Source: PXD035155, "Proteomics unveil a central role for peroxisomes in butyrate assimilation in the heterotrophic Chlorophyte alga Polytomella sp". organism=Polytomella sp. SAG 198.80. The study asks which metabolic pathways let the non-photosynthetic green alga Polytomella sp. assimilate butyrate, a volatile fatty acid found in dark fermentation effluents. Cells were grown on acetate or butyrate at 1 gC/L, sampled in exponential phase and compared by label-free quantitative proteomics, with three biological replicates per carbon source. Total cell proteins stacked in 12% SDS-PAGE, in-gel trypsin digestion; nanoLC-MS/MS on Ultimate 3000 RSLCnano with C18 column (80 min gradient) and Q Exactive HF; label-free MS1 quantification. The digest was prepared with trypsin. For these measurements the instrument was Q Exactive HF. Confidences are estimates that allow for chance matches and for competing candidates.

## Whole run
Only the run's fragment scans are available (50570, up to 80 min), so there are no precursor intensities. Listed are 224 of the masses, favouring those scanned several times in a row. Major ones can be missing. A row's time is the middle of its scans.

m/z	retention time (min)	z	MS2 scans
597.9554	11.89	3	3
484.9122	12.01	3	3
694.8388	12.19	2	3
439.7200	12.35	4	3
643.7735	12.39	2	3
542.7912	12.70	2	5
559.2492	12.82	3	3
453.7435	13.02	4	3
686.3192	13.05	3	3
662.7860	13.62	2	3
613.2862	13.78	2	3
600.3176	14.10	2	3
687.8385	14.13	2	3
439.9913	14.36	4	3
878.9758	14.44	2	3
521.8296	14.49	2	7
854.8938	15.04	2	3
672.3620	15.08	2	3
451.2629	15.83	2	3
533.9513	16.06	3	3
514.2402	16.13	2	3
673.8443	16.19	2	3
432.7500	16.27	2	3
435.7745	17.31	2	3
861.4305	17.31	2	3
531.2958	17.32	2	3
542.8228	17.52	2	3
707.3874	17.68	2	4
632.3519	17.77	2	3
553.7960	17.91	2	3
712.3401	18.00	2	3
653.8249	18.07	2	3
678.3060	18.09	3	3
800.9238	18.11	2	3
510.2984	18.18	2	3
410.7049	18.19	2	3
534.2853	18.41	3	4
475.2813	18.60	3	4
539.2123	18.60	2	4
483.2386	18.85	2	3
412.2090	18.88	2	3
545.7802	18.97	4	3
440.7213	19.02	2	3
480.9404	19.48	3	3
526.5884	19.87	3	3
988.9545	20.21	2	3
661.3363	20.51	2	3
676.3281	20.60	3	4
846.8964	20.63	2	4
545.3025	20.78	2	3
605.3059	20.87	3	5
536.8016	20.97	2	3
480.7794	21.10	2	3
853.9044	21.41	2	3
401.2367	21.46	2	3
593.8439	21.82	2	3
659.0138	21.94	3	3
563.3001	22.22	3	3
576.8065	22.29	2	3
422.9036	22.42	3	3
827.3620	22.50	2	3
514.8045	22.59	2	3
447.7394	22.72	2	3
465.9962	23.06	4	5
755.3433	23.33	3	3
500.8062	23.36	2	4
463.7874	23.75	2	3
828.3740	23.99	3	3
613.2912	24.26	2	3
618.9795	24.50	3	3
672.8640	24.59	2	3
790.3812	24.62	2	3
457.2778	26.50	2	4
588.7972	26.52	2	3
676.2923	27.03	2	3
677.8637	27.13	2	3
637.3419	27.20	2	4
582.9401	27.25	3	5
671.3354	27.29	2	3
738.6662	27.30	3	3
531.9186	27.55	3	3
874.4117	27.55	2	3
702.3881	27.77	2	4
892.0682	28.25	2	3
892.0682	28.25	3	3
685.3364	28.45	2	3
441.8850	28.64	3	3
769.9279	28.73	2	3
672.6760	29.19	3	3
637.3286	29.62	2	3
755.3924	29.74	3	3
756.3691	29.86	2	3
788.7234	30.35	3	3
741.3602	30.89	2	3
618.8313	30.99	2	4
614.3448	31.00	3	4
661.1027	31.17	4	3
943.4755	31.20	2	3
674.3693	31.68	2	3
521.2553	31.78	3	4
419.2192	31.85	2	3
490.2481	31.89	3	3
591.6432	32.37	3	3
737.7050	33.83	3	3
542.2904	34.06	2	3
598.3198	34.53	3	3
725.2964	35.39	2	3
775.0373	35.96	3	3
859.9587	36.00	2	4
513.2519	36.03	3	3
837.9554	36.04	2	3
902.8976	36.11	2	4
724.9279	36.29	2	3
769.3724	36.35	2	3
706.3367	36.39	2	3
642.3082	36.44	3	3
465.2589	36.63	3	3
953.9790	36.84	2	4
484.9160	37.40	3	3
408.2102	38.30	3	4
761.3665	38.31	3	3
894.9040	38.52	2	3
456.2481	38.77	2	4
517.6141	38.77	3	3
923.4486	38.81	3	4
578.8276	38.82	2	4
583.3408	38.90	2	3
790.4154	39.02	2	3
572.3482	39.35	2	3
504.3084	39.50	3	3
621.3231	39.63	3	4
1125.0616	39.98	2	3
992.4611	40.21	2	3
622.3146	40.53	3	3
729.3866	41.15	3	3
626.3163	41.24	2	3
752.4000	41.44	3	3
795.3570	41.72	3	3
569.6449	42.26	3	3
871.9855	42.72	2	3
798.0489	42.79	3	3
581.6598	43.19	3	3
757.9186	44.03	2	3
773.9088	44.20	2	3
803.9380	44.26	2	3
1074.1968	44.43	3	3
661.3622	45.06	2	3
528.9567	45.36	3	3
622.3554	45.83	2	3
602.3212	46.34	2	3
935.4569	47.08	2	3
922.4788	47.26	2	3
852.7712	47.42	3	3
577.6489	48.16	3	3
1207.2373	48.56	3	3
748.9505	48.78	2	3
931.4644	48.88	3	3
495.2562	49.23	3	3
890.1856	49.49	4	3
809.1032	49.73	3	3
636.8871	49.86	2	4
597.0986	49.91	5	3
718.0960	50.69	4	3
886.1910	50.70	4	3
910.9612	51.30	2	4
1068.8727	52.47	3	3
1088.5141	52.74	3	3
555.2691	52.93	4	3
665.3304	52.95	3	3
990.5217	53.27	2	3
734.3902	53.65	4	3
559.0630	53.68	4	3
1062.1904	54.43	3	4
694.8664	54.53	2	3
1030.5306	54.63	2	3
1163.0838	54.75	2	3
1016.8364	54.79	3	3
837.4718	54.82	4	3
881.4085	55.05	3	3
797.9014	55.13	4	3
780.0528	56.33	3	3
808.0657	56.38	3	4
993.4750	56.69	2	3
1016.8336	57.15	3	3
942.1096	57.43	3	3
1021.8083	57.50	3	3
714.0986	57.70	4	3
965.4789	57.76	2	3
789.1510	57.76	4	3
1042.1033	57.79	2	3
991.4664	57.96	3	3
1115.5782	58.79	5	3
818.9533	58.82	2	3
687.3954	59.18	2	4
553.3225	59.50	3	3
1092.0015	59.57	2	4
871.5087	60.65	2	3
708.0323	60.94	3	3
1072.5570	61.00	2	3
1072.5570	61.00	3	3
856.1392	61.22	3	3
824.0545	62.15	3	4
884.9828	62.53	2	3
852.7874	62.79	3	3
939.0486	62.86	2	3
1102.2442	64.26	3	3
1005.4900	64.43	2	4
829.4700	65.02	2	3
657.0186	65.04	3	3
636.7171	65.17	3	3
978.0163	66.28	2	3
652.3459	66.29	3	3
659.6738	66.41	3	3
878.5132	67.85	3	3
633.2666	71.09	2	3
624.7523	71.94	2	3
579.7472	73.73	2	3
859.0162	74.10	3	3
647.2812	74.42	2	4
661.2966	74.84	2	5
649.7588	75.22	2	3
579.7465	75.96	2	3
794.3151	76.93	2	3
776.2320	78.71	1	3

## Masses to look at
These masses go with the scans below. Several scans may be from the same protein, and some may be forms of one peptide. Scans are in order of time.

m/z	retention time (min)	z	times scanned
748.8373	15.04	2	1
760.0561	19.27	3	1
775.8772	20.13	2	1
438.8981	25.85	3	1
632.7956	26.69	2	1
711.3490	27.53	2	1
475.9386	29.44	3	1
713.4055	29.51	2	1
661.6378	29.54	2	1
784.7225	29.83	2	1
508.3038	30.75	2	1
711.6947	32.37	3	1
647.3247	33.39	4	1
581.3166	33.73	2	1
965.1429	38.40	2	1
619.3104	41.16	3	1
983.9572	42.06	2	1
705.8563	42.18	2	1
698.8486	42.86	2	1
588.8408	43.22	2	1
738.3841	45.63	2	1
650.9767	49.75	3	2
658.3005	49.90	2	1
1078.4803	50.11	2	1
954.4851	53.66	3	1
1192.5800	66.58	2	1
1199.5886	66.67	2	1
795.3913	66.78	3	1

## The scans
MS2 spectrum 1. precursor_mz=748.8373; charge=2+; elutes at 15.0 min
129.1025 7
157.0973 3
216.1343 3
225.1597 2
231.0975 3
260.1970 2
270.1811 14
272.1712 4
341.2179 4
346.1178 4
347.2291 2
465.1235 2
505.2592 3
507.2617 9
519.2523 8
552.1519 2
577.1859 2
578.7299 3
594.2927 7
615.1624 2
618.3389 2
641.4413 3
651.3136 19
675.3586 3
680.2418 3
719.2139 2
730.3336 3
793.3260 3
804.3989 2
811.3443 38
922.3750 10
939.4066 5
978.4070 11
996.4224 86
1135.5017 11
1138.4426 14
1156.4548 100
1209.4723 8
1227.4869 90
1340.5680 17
Call: GVLAC(+57.02)GQC(+57.02)GSC(+57.02)SKL
P(correct): 0.99
Close rivals: -
Assignments: y2 +KL = 260.1970, y3 +S = 347.2291, y4 +C(+57.02) = 507.2617, y5 +S = 594.2927, y6 +G = 651.3136, y7 +C(+57.02) = 811.3443, y8 +Q = 939.4066, y9 +G = 996.4224, y10 +C(+57.02) = 1156.4548, y10^2 = 578.7299, y11 +A = 1227.4869, y12 +L = 1340.5680, b2 +GV = 157.0973, b3 +L = 270.1811, b4 +A = 341.2179, y7-H2O = 793.3260, y8-NH3 = 922.3750, y9-H2O = 978.4070, y10-H2O = 1138.4426, y11-H2O = 1209.4723, a2 = 129.1025, int SK = 216.1343, int C(+57.02)GQ = 346.1178, int C(+57.02)GSC(+57.02) = 465.1235

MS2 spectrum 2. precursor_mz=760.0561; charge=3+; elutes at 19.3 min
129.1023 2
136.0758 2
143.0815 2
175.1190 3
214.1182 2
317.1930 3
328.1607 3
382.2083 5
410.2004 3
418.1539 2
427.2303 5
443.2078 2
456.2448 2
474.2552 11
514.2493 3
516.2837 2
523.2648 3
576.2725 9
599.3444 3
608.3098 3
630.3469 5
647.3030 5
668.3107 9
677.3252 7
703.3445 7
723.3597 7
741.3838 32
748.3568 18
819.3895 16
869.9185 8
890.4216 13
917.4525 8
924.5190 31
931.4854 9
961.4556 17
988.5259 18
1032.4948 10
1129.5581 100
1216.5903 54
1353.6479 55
Call: AAANVINTAVHSPAAAATAGQESR
P(correct): 0.99
Close rivals: -
Assignments: y1 +R = 175.1190, y5 = 576.2725, y6 +A = 647.3030, y7 +T = 748.3568, y8 +A = 819.3895, y8^2 = 410.2004, y9 +A = 890.4216, y10 +A = 961.4556, y11 +A = 1032.4948, y12 +P = 1129.5581, y13 +S = 1216.5903, y14 +H = 1353.6479, y14^2 = 677.3252, y18^2 = 869.9185, b2 +AA = 143.0815, b3 +A = 214.1182, b4 +N = 328.1607, b5 +V = 427.2303, y19-H2O^2 = 917.4525, int PAAAA = 382.2083

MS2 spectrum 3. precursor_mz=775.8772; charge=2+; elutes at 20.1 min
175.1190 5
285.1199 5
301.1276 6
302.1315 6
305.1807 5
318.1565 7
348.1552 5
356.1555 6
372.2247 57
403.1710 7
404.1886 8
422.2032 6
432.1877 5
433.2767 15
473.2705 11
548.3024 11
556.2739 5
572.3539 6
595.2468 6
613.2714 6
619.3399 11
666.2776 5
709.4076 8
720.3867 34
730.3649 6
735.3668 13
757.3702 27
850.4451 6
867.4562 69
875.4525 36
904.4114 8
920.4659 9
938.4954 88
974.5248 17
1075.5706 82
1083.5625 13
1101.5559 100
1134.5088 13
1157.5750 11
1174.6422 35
Call: TGSGFYAFTADKTGK
P(correct): 0.99
Close rivals: -
Assignments: y3 +TGK = 305.1807, y4 +K = 433.2767, y5 +D = 548.3024, y6 +A = 619.3399, y7 +T = 720.3867, y8 +F = 867.4562, y9 +A = 938.4954, y10 +Y = 1101.5559, b4-H2O = 285.1199, b5-H2O = 432.1877, b6-H2O = 595.2468

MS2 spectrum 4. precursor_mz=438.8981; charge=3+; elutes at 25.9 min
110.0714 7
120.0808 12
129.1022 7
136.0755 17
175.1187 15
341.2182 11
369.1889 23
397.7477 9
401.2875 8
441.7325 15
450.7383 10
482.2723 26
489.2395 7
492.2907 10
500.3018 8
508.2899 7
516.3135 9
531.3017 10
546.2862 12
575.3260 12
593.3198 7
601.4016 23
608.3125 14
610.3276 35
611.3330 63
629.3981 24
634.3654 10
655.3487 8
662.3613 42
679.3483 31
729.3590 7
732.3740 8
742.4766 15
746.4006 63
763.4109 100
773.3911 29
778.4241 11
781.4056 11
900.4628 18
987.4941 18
Call: VDLSHTSLTWR
P(correct): 0.99
Close rivals: -
Assignments: y1 +R = 175.1187, y4 +LTW = 575.3260, y5 +S = 662.3613, y6 +T = 763.4109, y7 +H = 900.4628, y7^2 = 450.7383, y8 +S = 987.4941, y10^2 +DL = 608.3125, y7-H2O^2 = 441.7325, immonium H = 110.0714

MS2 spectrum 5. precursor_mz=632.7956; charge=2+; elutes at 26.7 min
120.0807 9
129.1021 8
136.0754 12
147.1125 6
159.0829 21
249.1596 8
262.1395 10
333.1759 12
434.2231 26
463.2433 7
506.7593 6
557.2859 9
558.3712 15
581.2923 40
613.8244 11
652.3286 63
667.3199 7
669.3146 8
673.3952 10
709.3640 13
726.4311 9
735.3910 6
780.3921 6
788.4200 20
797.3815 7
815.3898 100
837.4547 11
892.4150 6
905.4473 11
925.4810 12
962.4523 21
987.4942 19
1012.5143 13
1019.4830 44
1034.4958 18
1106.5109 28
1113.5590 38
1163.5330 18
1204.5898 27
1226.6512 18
Against scan 3, the neutral mass is about 286.16 Da lighter. Moved by the same mass: that scan's y4 to 147.1125 (y1 here), y5 to 262.1395 (y2 here), y6 to 333.1759 (y3 here), y7 to 434.2231 (y4 here), y8 to 581.2923 (y5 here).
Call: TGSGFYAFTADK
P(correct): 0.99
Close rivals: -
Assignments: y1 +K = 147.1125, y2 +D = 262.1395, y3 +A = 333.1759, y4 +T = 434.2231, y5 +F = 581.2923, y6 +A = 652.3286, y7 +Y = 815.3898, y8 +F = 962.4523, y9 +G = 1019.4830, y10 +S = 1106.5109, y11 +G = 1163.5330, y1-H2O = 129.1021, y7-H2O = 797.3815, immonium F = 120.0807, immonium Y = 136.0754

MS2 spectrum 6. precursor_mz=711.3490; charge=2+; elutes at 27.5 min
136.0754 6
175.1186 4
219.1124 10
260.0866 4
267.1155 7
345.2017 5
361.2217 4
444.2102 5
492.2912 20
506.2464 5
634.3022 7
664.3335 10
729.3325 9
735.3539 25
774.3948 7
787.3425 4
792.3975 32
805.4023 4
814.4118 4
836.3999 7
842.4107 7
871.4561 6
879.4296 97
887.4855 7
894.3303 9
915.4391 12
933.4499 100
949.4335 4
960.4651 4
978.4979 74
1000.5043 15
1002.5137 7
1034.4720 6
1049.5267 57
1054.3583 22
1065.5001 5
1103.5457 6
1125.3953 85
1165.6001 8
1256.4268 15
Call: GSDLAVSGAGDGFIR
P(correct): 0.90
Close rivals: -
Assignments: y1 +R = 175.1186, y4 +GFI = 492.2912, y6 +GD = 664.3335, y8 +GA = 792.3975, y9 +S = 879.4296, y10 +V = 978.4979, y11 +A = 1049.5267, b3 +GSD = 260.0866, b5 +LA = 444.2102
Likely also present: VAFGLPTTGATEEK, 2+, precursor 710.87. Ions: y4 = 506.2464, y6 = 634.3022, y7 = 735.3539, y8 = 836.3999, y9 = 933.4499

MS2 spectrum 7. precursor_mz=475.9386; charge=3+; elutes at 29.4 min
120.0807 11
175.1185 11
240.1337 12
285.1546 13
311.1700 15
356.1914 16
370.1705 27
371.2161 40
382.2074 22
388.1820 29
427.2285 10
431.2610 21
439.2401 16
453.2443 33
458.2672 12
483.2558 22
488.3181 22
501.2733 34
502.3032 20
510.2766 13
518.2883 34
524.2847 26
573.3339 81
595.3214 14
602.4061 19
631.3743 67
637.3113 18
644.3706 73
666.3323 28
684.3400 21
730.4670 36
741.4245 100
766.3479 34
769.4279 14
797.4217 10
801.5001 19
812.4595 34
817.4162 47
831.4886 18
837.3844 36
Call: SAASAILAPAAAAAAAK
P(correct): 0.99
Close rivals: -
Assignments: y5 = 431.2610, y6 +A = 502.3032, y7 +A = 573.3339, y8 +A = 644.3706, y9 +P = 741.4245, y9^2 = 371.2161, y10 +A = 812.4595, b5 = 388.1820, b5-H2O = 370.1705, b6-H2O = 483.2558, int APA = 240.1337, int AAAA = 285.1546, int APAA = 311.1700, int PAAAA = 382.2074, int PAAAAA = 453.2443
Likely also present: RAPNASSILETLR, 3+, precursor 476.60. Ions: y1 = 175.1185, b4 = 439.2401, b5 = 510.2766, y5 = 631.3743, b7 = 684.3400, b8 = 797.4217, y7 = 831.4886

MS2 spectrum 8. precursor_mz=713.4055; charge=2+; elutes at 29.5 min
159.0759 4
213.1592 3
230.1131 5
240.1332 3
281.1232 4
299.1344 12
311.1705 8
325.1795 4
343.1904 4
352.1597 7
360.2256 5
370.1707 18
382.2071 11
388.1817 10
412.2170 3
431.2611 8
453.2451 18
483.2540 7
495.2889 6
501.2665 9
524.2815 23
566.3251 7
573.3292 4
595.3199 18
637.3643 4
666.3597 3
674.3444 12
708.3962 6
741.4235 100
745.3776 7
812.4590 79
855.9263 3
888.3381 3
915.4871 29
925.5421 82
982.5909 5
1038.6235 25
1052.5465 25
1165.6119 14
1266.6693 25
Same neutral mass as scan 7, at another charge and at about the same time. The peaks in common include that scan's b5, y5, y7, y9 and y10.
Call: SAASAILAPAAAAAAAK
P(correct): 0.99
Close rivals: -
Assignments: y4 = 360.2256, y5 +A = 431.2611, y7 +AA = 573.3292, y9 +PA = 741.4235, y10 +A = 812.4590, y11 +L = 925.5421, y12 +I = 1038.6235, b2 +SA = 159.0759, b3 +A = 230.1131, b5 +SA = 388.1817, b6 +I = 501.2665, b4-H2O = 299.1344, b5-H2O = 370.1707, b6-H2O = 483.2540, int APA = 240.1332, int APAA = 311.1705, int PAAAA = 382.2071, int PAAAAA = 453.2451

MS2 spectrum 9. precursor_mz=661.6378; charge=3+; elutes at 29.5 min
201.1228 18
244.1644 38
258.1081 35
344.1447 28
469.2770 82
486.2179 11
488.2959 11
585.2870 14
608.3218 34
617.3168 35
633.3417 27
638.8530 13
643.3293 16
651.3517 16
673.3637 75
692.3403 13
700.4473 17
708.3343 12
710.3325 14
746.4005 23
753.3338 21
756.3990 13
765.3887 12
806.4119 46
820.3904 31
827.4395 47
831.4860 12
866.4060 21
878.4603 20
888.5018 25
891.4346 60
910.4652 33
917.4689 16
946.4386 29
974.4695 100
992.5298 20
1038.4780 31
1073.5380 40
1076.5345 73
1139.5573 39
Call: AADLDVC(+57.02)TVM(+15.99)AM(+15.99)GFPQPK
P(correct): 0.99
Close rivals: -
Assignments: y2 +PK = 244.1644, y4 +PQ = 469.2770, y6 +GF = 673.3637, y7 +M(+15.99) = 820.3904, y8 +A = 891.4346, y9 +M(+15.99) = 1038.4780, b3 +AAD = 258.1081, b5 +LD = 486.2179, b6 +V = 585.2870, y7-CH4SO = 756.3990, y8-CH4SO = 827.4395, y9-CH4SO = 974.4695, y10-CH4SO = 1073.5380, int DLD = 344.1447
Likely also present: ENNLKEIEGGNVLESQGMLVANRK, 4+, precursor 661.34. Ions: y4 = 488.2959, y6 = 700.4473, y7 = 831.4860, y8 = 888.5018

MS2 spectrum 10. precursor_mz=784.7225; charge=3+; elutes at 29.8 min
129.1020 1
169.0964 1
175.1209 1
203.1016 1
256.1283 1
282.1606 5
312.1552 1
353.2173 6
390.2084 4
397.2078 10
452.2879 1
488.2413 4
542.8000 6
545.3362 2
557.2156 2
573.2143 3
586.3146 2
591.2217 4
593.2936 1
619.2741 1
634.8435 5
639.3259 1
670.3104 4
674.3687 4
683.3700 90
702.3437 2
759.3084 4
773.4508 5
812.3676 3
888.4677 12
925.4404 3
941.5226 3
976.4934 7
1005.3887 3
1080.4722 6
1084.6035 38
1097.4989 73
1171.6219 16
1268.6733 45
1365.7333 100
Call: TTADSDPALDPPSPVDVEELKR
P(correct): 0.99
Close rivals: -
Assignments: y1 +R = 175.1209, y4 +ELK = 545.3362, y6 +VE = 773.4508, y7 +D = 888.4677, y9 +PV = 1084.6035, y9^2 = 542.8000, y10 +S = 1171.6219, y10^2 = 586.3146, y11 +P = 1268.6733, y11^2 = 634.8435, y12 +P = 1365.7333, y12^2 = 683.3700, b2 +TT = 203.1016, b6 = 591.2217, b8 +PA = 759.3084, y12-H2O^2 = 674.3687, b3-H2O = 256.1283, b6-H2O = 573.2143, int PA = 169.0964, int PVD = 312.1552, int DPAL = 397.2078, int PPSPVD = 593.2936

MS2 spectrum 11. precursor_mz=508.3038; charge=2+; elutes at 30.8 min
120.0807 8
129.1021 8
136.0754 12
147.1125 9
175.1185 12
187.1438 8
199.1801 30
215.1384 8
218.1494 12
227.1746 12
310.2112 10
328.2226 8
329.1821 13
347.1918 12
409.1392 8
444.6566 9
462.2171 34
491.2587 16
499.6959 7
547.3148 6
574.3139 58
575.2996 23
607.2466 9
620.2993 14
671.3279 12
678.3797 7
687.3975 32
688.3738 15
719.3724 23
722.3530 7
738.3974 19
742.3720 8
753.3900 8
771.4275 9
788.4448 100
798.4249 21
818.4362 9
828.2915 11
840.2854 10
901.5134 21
Call: LLTLLN(+0.98)EAK
P(correct): 0.98
Close rivals: -
Assignments: y1 +K = 147.1125, y2 +A = 218.1494, y3 +E = 347.1918, y4 +N(+0.98) = 462.2171, y5 +L = 575.2996, b2 +LL = 227.1746, b3 +T = 328.2226, y1-H2O = 129.1021, y3-H2O = 329.1821, y7-H2O = 771.4275, b3-H2O = 310.2112, a2 = 199.1801

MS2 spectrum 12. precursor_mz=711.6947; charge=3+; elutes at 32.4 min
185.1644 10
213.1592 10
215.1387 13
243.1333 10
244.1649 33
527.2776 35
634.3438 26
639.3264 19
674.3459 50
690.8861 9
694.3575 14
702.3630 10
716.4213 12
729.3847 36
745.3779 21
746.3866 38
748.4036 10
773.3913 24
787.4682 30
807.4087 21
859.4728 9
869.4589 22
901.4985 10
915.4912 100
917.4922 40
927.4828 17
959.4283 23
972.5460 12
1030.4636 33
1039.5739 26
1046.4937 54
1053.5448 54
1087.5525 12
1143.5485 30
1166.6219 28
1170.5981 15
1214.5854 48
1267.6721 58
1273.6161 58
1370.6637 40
Call: LENYGVALADADKATELDPK
P(correct): 0.90
Close rivals: -
Assignments: y2 +PK = 244.1649, y6 = 702.3630, y7 +A = 773.3913, y8 +K = 901.4985, y10 +AD = 1087.5525, y12 +AD = 1273.6161, y14^2 +AL = 729.3847, y16^2 +GV = 807.4087, b2 +LE = 243.1333, b10 = 1046.4937, b12-H2O = 1214.5854, a2 = 215.1387

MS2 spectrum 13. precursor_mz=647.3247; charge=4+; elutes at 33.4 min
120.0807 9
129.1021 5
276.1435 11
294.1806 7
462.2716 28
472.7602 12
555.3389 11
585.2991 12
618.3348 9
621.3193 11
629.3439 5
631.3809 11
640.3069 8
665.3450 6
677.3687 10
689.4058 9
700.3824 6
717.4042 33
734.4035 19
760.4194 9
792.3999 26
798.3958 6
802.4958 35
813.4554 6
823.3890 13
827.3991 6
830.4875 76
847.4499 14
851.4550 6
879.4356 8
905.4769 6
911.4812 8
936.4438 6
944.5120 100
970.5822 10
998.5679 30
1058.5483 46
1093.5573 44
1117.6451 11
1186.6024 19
Call: unassigned

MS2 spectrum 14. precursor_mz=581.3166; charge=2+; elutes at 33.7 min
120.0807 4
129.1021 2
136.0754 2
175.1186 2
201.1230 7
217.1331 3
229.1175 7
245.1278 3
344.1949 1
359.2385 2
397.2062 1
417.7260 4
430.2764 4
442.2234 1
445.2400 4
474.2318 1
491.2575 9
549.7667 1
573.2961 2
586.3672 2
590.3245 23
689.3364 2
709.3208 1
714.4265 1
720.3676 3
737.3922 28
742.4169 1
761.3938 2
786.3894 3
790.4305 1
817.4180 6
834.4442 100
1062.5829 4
Call: DLVPFVTQSR
P(correct): 0.99
Close rivals: -
Assignments: y1 +R = 175.1186, y4 +TQS = 491.2575, y5 +V = 590.3245, y6 +F = 737.3922, y7 +P = 834.4442, y7^2 = 417.7260, b2 +DL = 229.1175, y4-NH3 = 474.2318, y5-NH3 = 573.2961, y6-NH3 = 720.3676, y7-NH3 = 817.4180, a2 = 201.1230, int PF-CO = 217.1331, int PF = 245.1278, int VPF = 344.1949, int PFVT = 445.2400, immonium F = 120.0807

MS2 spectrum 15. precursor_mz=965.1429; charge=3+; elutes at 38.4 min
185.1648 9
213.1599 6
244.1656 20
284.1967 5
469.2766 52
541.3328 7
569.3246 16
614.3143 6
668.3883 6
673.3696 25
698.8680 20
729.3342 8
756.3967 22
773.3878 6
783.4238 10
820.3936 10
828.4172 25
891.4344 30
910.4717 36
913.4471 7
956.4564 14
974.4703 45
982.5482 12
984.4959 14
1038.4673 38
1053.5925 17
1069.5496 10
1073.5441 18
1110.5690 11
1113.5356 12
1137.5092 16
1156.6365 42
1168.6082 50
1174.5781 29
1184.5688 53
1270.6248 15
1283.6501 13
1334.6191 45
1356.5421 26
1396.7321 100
Relative to scan 9, the neutral mass is about 910.52 Da heavier. The peaks in common include scan 9's y2, y4, y6, y7, y8 and y9. Shifted by that mass: scan 9's b3 to 1168.6082 (b12 here), b5 to 1396.7321 (b14 here).
Call: VIAEGVVDKAADLDVC(+57.02)TVM(+15.99)AM(+15.99)GFPQPK
P(correct): 0.99
Close rivals: -
Assignments: y2 +PK = 244.1656, y4 +PQ = 469.2766, y6 +GF = 673.3696, y7 +M(+15.99) = 820.3936, y8 +A = 891.4344, y9 +M(+15.99) = 1038.4673, y20^2 = 1113.5356, b2 +VI = 213.1599, b3 +A = 284.1967, b6 +EGV = 569.3246, b7 +V = 668.3883, b8 +D = 783.4238, b10 +KA = 982.5482, b11 +A = 1053.5925, b12 +D = 1168.6082, b14 +LD = 1396.7321, b14^2 = 698.8680, b16^2 +VC(+57.02) = 828.4172, y9-CH4SO = 974.4703, y10-CH4SO = 1073.5441, y12-CH4SO = 1334.6191, a2 = 185.1648, a6 = 541.3328

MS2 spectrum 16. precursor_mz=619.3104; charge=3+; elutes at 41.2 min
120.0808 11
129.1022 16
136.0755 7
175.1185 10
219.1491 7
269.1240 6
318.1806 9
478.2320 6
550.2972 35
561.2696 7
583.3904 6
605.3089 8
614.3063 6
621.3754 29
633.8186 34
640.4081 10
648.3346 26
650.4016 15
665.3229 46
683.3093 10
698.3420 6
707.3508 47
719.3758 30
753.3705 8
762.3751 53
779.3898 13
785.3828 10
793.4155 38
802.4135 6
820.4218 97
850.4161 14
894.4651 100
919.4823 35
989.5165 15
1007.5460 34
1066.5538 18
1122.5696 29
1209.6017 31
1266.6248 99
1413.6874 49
Call: GVGTQFGSDITKDFLDR
P(correct): 0.99
Close rivals: -
Assignments: y1 +R = 175.1185, y4 +FLD = 550.2972, y5 +D = 665.3229, y6 +K = 793.4155, y7 +T = 894.4651, y8 +I = 1007.5460, y9 +D = 1122.5696, y10 +S = 1209.6017, y10^2 = 605.3089, y11 +G = 1266.6248, y11^2 = 633.8186, y12 +F = 1413.6874, y12^2 = 707.3508, y15^2 +GTQ = 850.4161, y12-H2O^2 = 698.3420, y13-H2O^2 = 762.3751, a2 = 129.1022, immonium F = 120.0808

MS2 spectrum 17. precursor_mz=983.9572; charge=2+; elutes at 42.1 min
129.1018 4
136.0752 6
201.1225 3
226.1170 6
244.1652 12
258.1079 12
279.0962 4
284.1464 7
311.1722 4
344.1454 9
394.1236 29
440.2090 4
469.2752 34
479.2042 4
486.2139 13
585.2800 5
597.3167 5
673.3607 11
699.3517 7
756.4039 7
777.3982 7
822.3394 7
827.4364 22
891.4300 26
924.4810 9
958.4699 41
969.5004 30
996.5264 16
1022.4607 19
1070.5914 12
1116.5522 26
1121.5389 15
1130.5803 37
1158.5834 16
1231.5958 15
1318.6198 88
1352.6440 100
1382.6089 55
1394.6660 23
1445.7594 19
Against scan 9, this peptide measures about 15.99 Da lighter. Recurring here: scan 9's b3, b5, b6, y2, y4, y6 and y8.
Call: AADLDVC(+57.02)TVMAM(+15.99)GFPQPK
P(correct): 0.98
Close rivals: -
Assignments: y2 +PK = 244.1652, y4 +PQ = 469.2752, y6 +GF = 673.3607, y8 +AM(+15.99) = 891.4300, y9 +M = 1022.4607, y10 +V = 1121.5389, y12 +C(+57.02)T = 1382.6089, b3 +AAD = 258.1079, b5 +LD = 486.2139, b6 +V = 585.2800, y1-H2O = 129.1018, y8-CH4SO = 827.4364, y9-CH4SO = 958.4699, y11-CH4SO = 1158.5834, y12-CH4SO = 1318.6198

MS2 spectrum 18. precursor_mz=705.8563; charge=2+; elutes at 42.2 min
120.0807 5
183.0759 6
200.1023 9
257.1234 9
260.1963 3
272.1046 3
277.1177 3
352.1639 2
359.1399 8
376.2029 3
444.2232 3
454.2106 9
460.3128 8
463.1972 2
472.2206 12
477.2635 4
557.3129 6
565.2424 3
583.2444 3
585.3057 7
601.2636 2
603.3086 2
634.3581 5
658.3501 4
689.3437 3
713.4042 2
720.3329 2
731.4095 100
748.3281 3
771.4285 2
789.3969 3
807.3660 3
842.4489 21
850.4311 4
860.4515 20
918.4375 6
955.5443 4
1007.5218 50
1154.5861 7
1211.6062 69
Call: AQGFFEPC(+71.04)SLLK
P(correct): 0.90
Close rivals: -
Assignments: y2 +LK = 260.1963, y4 +SL = 460.3128, y5 +C(+71.04) = 634.3581, y6 +P = 731.4095, y7 +E = 860.4515, y8 +F = 1007.5218, y9 +F = 1154.5861, y10 +G = 1211.6062, b2 +AQ = 200.1023, b3 +G = 257.1234, y6-H2O = 713.4042, y7-H2O = 842.4489, b2-NH3 = 183.0759, int PC(+71.04) = 272.1046, int FE = 277.1177, int GFF = 352.1639, int PC(+71.04)S = 359.1399, int PC(+71.04)SL = 472.2206, int PC(+71.04)SLL = 585.3057, immonium F = 120.0807

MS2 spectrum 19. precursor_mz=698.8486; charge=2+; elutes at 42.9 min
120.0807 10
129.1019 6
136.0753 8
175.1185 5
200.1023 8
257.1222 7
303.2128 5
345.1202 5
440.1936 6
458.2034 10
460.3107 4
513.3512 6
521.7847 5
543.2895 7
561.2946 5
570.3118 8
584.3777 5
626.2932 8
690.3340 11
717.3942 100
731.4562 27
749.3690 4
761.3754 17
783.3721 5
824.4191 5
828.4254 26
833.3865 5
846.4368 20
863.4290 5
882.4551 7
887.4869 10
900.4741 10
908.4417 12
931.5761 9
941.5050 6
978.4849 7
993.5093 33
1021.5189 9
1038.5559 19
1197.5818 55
Compared with scan 18, this peptide measures about 14.02 Da lighter. Shared peaks include that scan's b2, b3 and y4. Shifted by that mass: scan 18's y6 to 717.3942, y7 to 846.4368, y8 to 993.5093, y10 to 1197.5818.
Call: AQGFFEPC(+57.02)SLLK
P(correct): 0.99
Close rivals: -
Assignments: y4 = 460.3107, y6 +PC(+57.02) = 717.3942, y7 +E = 846.4368, y8 +F = 993.5093, y10 +GF = 1197.5818, b2 +AQ = 200.1023, b3 +G = 257.1222, y1-H2O = 129.1019, y7-H2O = 828.4254, prec-NH3^2 = 690.3340, int PC(+57.02)S = 345.1202, int PC(+57.02)SL = 458.2034, immonium F = 120.0807

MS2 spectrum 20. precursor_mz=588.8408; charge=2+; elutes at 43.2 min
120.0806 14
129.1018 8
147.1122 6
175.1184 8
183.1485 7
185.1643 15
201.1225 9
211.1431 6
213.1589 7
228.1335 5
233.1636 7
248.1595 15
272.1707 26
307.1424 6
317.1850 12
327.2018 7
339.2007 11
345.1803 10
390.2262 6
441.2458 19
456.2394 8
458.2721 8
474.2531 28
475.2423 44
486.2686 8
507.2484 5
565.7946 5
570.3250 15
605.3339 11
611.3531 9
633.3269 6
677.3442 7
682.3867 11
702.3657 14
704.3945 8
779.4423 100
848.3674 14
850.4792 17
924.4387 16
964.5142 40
Call: VLNAPAGLFFK
P(correct): 0.99
Close rivals: -
Assignments: y1 +K = 147.1122, y3 +FF = 441.2458, y5 +GL = 611.3531, y6 +A = 682.3867, y7 +P = 779.4423, y7^2 = 390.2262, y8 +A = 850.4792, y9 +N = 964.5142, b2 +VL = 213.1589, b3 +N = 327.2018, y1-H2O = 129.1018, y9-NH3^2 = 474.2531, b7-H2O = 605.3339, a2 = 185.1643, int LN = 228.1335, int PAGL = 339.2007, int PAGLF = 486.2686, immonium F = 120.0806

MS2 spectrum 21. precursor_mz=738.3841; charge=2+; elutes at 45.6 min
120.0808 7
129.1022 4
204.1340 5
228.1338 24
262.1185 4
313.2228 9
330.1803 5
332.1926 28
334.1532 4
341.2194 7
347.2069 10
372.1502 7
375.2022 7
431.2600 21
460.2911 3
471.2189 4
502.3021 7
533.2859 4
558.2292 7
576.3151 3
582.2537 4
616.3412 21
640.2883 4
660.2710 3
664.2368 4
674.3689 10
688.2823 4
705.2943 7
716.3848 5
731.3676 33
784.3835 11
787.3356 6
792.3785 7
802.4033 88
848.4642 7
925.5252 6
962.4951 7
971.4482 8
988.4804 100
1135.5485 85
Call: GGLIFWADNAVGAGK
P(correct): 0.99
Close rivals: -
Assignments: y2 +GK = 204.1340, y4 +GA = 332.1926, y5 +V = 431.2600, y6 +A = 502.3021, y7 +N = 616.3412, y8 +D = 731.3676, y9 +A = 802.4033, y10 +W = 988.4804, y11 +F = 1135.5485, b3 +GGL = 228.1338, b4 +I = 341.2194, b6 +FW = 674.3689, y1-H2O = 129.1022, y10-NH3 = 971.4482, a4 = 313.2228, int FW = 334.1532, int ADNA = 372.1502, immonium F = 120.0808

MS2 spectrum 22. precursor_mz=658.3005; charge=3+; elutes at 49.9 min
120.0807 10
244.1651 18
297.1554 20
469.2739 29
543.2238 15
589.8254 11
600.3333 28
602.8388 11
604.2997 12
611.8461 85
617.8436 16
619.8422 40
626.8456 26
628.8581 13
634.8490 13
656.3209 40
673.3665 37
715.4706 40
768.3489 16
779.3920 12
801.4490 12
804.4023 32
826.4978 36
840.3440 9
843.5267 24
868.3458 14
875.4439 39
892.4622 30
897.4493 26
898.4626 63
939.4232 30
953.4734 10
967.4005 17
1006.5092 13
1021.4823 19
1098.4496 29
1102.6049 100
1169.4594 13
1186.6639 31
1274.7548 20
Call: AADLDVC(+57.02)TVMAMGFPQPK and a sodium ion in place of a proton (+21.982 Da), position not fixed by the fragments
P(correct): 0.40
Close rivals: -
Assignments: y2 +PK = 244.1651, y4 +PQ = 469.2739, y6 +GF = 673.3665, y7 +M = 804.4023, y8 +A = 875.4439, b8 = 868.3458, b9 +V = 967.4005, b10 +M = 1098.4496, a8 = 840.3440, a9 = 939.4232, immonium F = 120.0807

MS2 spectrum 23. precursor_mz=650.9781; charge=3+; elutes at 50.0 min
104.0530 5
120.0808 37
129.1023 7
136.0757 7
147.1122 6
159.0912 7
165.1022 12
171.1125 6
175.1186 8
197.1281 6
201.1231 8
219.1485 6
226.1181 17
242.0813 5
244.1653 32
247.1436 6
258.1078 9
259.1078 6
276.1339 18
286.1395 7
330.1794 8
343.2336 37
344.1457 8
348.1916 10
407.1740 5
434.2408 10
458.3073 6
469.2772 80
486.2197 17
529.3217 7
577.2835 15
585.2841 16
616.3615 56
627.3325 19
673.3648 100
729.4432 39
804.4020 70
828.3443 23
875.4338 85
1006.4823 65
Compared with scan 17, this peptide measures about 15.99 Da lighter. The peaks in common include that scan's b3, b5, b6, y2, y4 and y6. Shifted by that mass: scan 17's y8 to 875.4338, y9 to 1006.4823.
Call: AADLDVC(+57.02)TVMAMGFPQPK
P(correct): 0.99
Close rivals: -
Assignments: y1 +K = 147.1122, y2 +P = 244.1653, y4 +PQ = 469.2772, y6 +GF = 673.3648, y7 +M = 804.4020, y8 +A = 875.4338, y9 +M = 1006.4823, b3 +AAD = 258.1078, b5 +LD = 486.2197, b6 +V = 585.2841, y1-H2O = 129.1023, b8-H2O = 828.3443, int TV = 201.1231, int PQ = 226.1181, int DLD = 344.1457, int AMGF = 407.1740, immonium M = 104.0530, immonium F = 120.0808

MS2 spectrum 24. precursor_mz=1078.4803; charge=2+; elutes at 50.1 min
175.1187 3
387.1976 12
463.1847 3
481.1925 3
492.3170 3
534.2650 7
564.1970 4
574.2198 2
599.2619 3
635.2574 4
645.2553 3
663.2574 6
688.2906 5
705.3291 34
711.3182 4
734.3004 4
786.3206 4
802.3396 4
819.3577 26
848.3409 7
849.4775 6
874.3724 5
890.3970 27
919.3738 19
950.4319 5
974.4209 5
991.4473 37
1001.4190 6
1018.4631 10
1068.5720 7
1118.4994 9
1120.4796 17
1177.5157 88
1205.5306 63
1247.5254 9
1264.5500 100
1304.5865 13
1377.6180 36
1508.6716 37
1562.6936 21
Call: no confident match

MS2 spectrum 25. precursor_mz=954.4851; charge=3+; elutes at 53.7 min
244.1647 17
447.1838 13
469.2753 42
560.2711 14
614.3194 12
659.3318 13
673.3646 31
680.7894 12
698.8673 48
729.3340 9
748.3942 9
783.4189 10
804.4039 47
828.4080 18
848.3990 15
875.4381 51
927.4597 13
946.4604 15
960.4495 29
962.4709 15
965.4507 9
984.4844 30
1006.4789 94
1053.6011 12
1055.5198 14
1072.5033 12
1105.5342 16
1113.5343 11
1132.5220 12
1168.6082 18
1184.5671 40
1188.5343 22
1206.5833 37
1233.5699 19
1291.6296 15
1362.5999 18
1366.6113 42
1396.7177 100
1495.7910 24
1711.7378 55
Compared with scan 15, this peptide measures about 31.97 Da lighter. Shared peaks include that scan's b11, b12, b14, b14^2, b16^2, y2, y4 and y6. Shifted by that mass: scan 15's y9 to 1006.4789.
Call: VIAEGVVDKAADLDVC(+57.02)TVMAMGFPQPK
P(correct): 0.99
Close rivals: -
Assignments: y2 +PK = 244.1647, y4 +PQ = 469.2753, y6 +GF = 673.3646, y7 +M = 804.4039, y8 +A = 875.4381, y9 +M = 1006.4789, y10 +V = 1105.5342, y11 +T = 1206.5833, y12 +C(+57.02) = 1366.6113, b8 = 783.4189, b11 +KAA = 1053.6011, b12 +D = 1168.6082, b14 +LD = 1396.7177, b14^2 = 698.8673, b15 +V = 1495.7910, b15^2 = 748.3942, b16^2 +C(+57.02) = 828.4080

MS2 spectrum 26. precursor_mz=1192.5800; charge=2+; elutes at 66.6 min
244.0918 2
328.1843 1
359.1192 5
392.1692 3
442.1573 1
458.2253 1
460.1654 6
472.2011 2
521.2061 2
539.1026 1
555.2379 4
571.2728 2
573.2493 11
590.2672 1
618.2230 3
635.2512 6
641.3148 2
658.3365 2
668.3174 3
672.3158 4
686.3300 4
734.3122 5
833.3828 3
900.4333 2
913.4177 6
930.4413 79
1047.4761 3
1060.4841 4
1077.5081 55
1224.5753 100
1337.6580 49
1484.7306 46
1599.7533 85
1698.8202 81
Call: LTDQDIVDFIFFPVVNEGC(+57.02)R
P(correct): 0.99
Close rivals: -
Assignments: y3 +GC(+57.02)R = 392.1692, y4 +E = 521.2061, y5 +N = 635.2512, y6 +V = 734.3122, y7 +V = 833.3828, y8 +P = 930.4413, y9 +F = 1077.5081, y10 +F = 1224.5753, y11 +I = 1337.6580, y12 +F = 1484.7306, y13 +D = 1599.7533, y14 +V = 1698.8202, b4 = 458.2253, b5 +D = 573.2493, b6 +I = 686.3300, b8 +VD = 900.4333, y5-NH3 = 618.2230, y8-NH3 = 913.4177, y9-NH3 = 1060.4841, b5-H2O = 555.2379, b6-H2O = 668.3174, a6 = 658.3365, int DQ = 244.0918, int DIV = 328.1843, int DQD = 359.1192, int TDQD = 460.1654, int DQDI = 472.2011

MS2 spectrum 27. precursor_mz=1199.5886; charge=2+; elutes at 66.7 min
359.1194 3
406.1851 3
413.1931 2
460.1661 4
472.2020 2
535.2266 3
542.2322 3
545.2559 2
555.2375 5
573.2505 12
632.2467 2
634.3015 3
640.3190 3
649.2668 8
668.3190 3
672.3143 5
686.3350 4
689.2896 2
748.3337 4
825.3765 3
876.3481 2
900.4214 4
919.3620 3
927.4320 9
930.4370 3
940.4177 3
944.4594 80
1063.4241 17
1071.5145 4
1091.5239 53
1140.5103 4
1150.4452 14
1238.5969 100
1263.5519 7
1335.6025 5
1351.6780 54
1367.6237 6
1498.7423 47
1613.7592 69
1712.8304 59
Relative to scan 26, this peptide measures about 14.02 Da heavier. The peaks in common include that scan's b5, b6 and b8. Shifted by that mass: scan 26's y3 to 406.1851, y4 to 535.2266, y5 to 649.2668, y6 to 748.3337, y8 to 944.4594.
Call: LTDQDIVDFIFFPVVNEGC(+71.04)R
P(correct): 0.70
Close rivals: -
Assignments: y3 +GC(+71.04)R = 406.1851, y4 +E = 535.2266, y5 +N = 649.2668, y6 +V = 748.3337, y8 +PV = 944.4594, y9 +F = 1091.5239, y10 +F = 1238.5969, y11 +I = 1351.6780, y12 +F = 1498.7423, y13 +D = 1613.7592, y14 +V = 1712.8304, b5 = 573.2505, b6 +I = 686.3350, b8 +VD = 900.4214, y5-NH3 = 632.2467, y8-NH3 = 927.4320, b5-H2O = 555.2375, b6-H2O = 668.3190, a5 = 545.2559, int DQD = 359.1194, int TDQD = 460.1661, int DQDI = 472.2020

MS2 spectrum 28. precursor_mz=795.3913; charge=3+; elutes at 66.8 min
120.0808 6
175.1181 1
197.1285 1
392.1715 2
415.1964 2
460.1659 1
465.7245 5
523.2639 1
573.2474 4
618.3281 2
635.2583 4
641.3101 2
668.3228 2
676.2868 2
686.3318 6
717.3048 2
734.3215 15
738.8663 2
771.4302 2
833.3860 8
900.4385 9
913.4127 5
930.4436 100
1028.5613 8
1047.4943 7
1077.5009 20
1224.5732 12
The same neutral mass as scan 26, in a different charge state and at about the same time. Shared peaks include scan 26's b8, y3, y5, y6, y7, y8, y9 and y10.
Call: LTDQDIVDFIFFPVVNEGC(+57.02)R
P(correct): 0.99
Close rivals: -
Assignments: y1 +R = 175.1181, y3 +GC(+57.02) = 392.1715, y5 +NE = 635.2583, y6 +V = 734.3215, y7 +V = 833.3860, y8 +P = 930.4436, y8^2 = 465.7245, y9 +F = 1077.5009, y10 +F = 1224.5732, b5 = 573.2474, b6 +I = 686.3318, b8 +VD = 900.4385, b9 +F = 1047.4943, y6-NH3 = 717.3048, y8-NH3 = 913.4127, b2-H2O = 197.1285, b6-H2O = 668.3228, int TDQD = 460.1659, immonium F = 120.0808

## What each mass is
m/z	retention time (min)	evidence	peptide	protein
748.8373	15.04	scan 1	GVLAC(+57.02)GQC(+57.02)GSC(+57.02)SKL	3-hydroxyacyl-CoA dehydrogenase (A0A7S0UTE4)
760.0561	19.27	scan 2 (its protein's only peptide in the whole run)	AAANVINTAVHSPAAAATAGQESR	Survival protein SurE-like phosphatase/nucleotidase domain-containing protein (A0A7S0YEY7) (rests on one peptide)
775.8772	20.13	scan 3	TGSGFYAFTADKTGK	3-hydroxyacyl-CoA dehydrogenase (A0A7S0UTE4)
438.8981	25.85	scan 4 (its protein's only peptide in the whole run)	VDLSHTSLTWR	ELP1 first N-terminal beta-propeller domain-containing protein (A0A7S0VGA6) (rests on one peptide)
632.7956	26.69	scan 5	TGSGFYAFTADK	3-hydroxyacyl-CoA dehydrogenase (A0A7S0UTE4)
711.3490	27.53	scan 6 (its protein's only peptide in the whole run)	GSDLAVSGAGDGFIR	Uncharacterized protein (A0A7S0UU96) (rests on one peptide)
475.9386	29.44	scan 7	SAASAILAPAAAAAAAK	3-hydroxyacyl-CoA dehydrogenase (A0A7S0UTE4)
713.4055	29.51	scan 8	SAASAILAPAAAAAAAK	3-hydroxyacyl-CoA dehydrogenase (A0A7S0UTE4)
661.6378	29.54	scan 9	AADLDVC(+57.02)TVM(+15.99)AM(+15.99)GFPQPK	3-hydroxyacyl-CoA dehydrogenase (A0A7S0UTE4)
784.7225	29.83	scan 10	TTADSDPALDPPSPVDVEELKR	DUF7906 domain-containing protein (A0A7S0YD02)
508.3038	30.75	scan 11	LLTLLN(+0.98)EAK	3-hydroxyacyl-CoA dehydrogenase (A0A7S0UTE4)
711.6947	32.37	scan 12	LENYGVALADADKATELDPK	protein-serine/threonine phosphatase (A0A7S0V1I2)
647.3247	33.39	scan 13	unknown	-
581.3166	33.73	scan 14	DLVPFVTQSR	3-hydroxyacyl-CoA dehydrogenase (A0A7S0UTE4)
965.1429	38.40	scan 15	VIAEGVVDKAADLDVC(+57.02)TVM(+15.99)AM(+15.99)GFPQPK	3-hydroxyacyl-CoA dehydrogenase (A0A7S0UTE4)
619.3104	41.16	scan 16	GVGTQFGSDITKDFLDR	protein-serine/threonine phosphatase (A0A7S0V1I2)
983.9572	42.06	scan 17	AADLDVC(+57.02)TVMAM(+15.99)GFPQPK	3-hydroxyacyl-CoA dehydrogenase (A0A7S0UTE4)
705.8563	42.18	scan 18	AQGFFEPC(+71.04)SLLK	3-hydroxyacyl-CoA dehydrogenase (A0A7S0UTE4)
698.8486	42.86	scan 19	AQGFFEPC(+57.02)SLLK	3-hydroxyacyl-CoA dehydrogenase (A0A7S0UTE4)
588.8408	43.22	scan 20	VLNAPAGLFFK	DUF7906 domain-containing protein (A0A7S0YD02)
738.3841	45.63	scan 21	GGLIFWADNAVGAGK	3-hydroxyacyl-CoA dehydrogenase (A0A7S0UTE4)
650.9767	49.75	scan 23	AADLDVC(+57.02)TVMAMGFPQPK	3-hydroxyacyl-CoA dehydrogenase (A0A7S0UTE4)
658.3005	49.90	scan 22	AADLDVC(+57.02)TVMAMGFPQPK + a sodium ion in place of a proton (+21.982 Da) (site open) (only a guess)	3-hydroxyacyl-CoA dehydrogenase (A0A7S0UTE4), if the peptide is right
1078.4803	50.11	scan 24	unknown	-
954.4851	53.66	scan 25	VIAEGVVDKAADLDVC(+57.02)TVMAMGFPQPK	3-hydroxyacyl-CoA dehydrogenase (A0A7S0UTE4)
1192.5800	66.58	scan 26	LTDQDIVDFIFFPVVNEGC(+57.02)R	3-hydroxyacyl-CoA dehydrogenase (A0A7S0UTE4)
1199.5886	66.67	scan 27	LTDQDIVDFIFFPVVNEGC(+71.04)R (uncertain)	3-hydroxyacyl-CoA dehydrogenase (A0A7S0UTE4), if the peptide is right
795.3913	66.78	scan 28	LTDQDIVDFIFFPVVNEGC(+57.02)R	3-hydroxyacyl-CoA dehydrogenase (A0A7S0UTE4)

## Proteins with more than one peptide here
- Scans 1, 3, 5, 7, 8, 9, 11, 14, 15, 17, 18, 19, 21, 23, 25, 26 and 28: 11 peptides of 3-hydroxyacyl-CoA dehydrogenase (PPAR00522_LOCUS4198, A0A7S0UTE4, Polytomella parva). These scans cover residues 566-574, 580-594, 603-691, 707-718 and 734-747 of its 747 residues. Scans 22 and 27 may belong here too.
- Scans 10 and 20: 2 peptides of DUF7906 domain-containing protein (PPAR00522_LOCUS128, A0A7S0YD02, Polytomella parva). These scans cover residues 523-555 of its 906 residues.
- Scans 12 and 16: 2 peptides of protein-serine/threonine phosphatase (PPAR00522_LOCUS8211, A0A7S0V1I2, Polytomella parva). These scans cover residues 110-129 and 440-456 of its 536 residues.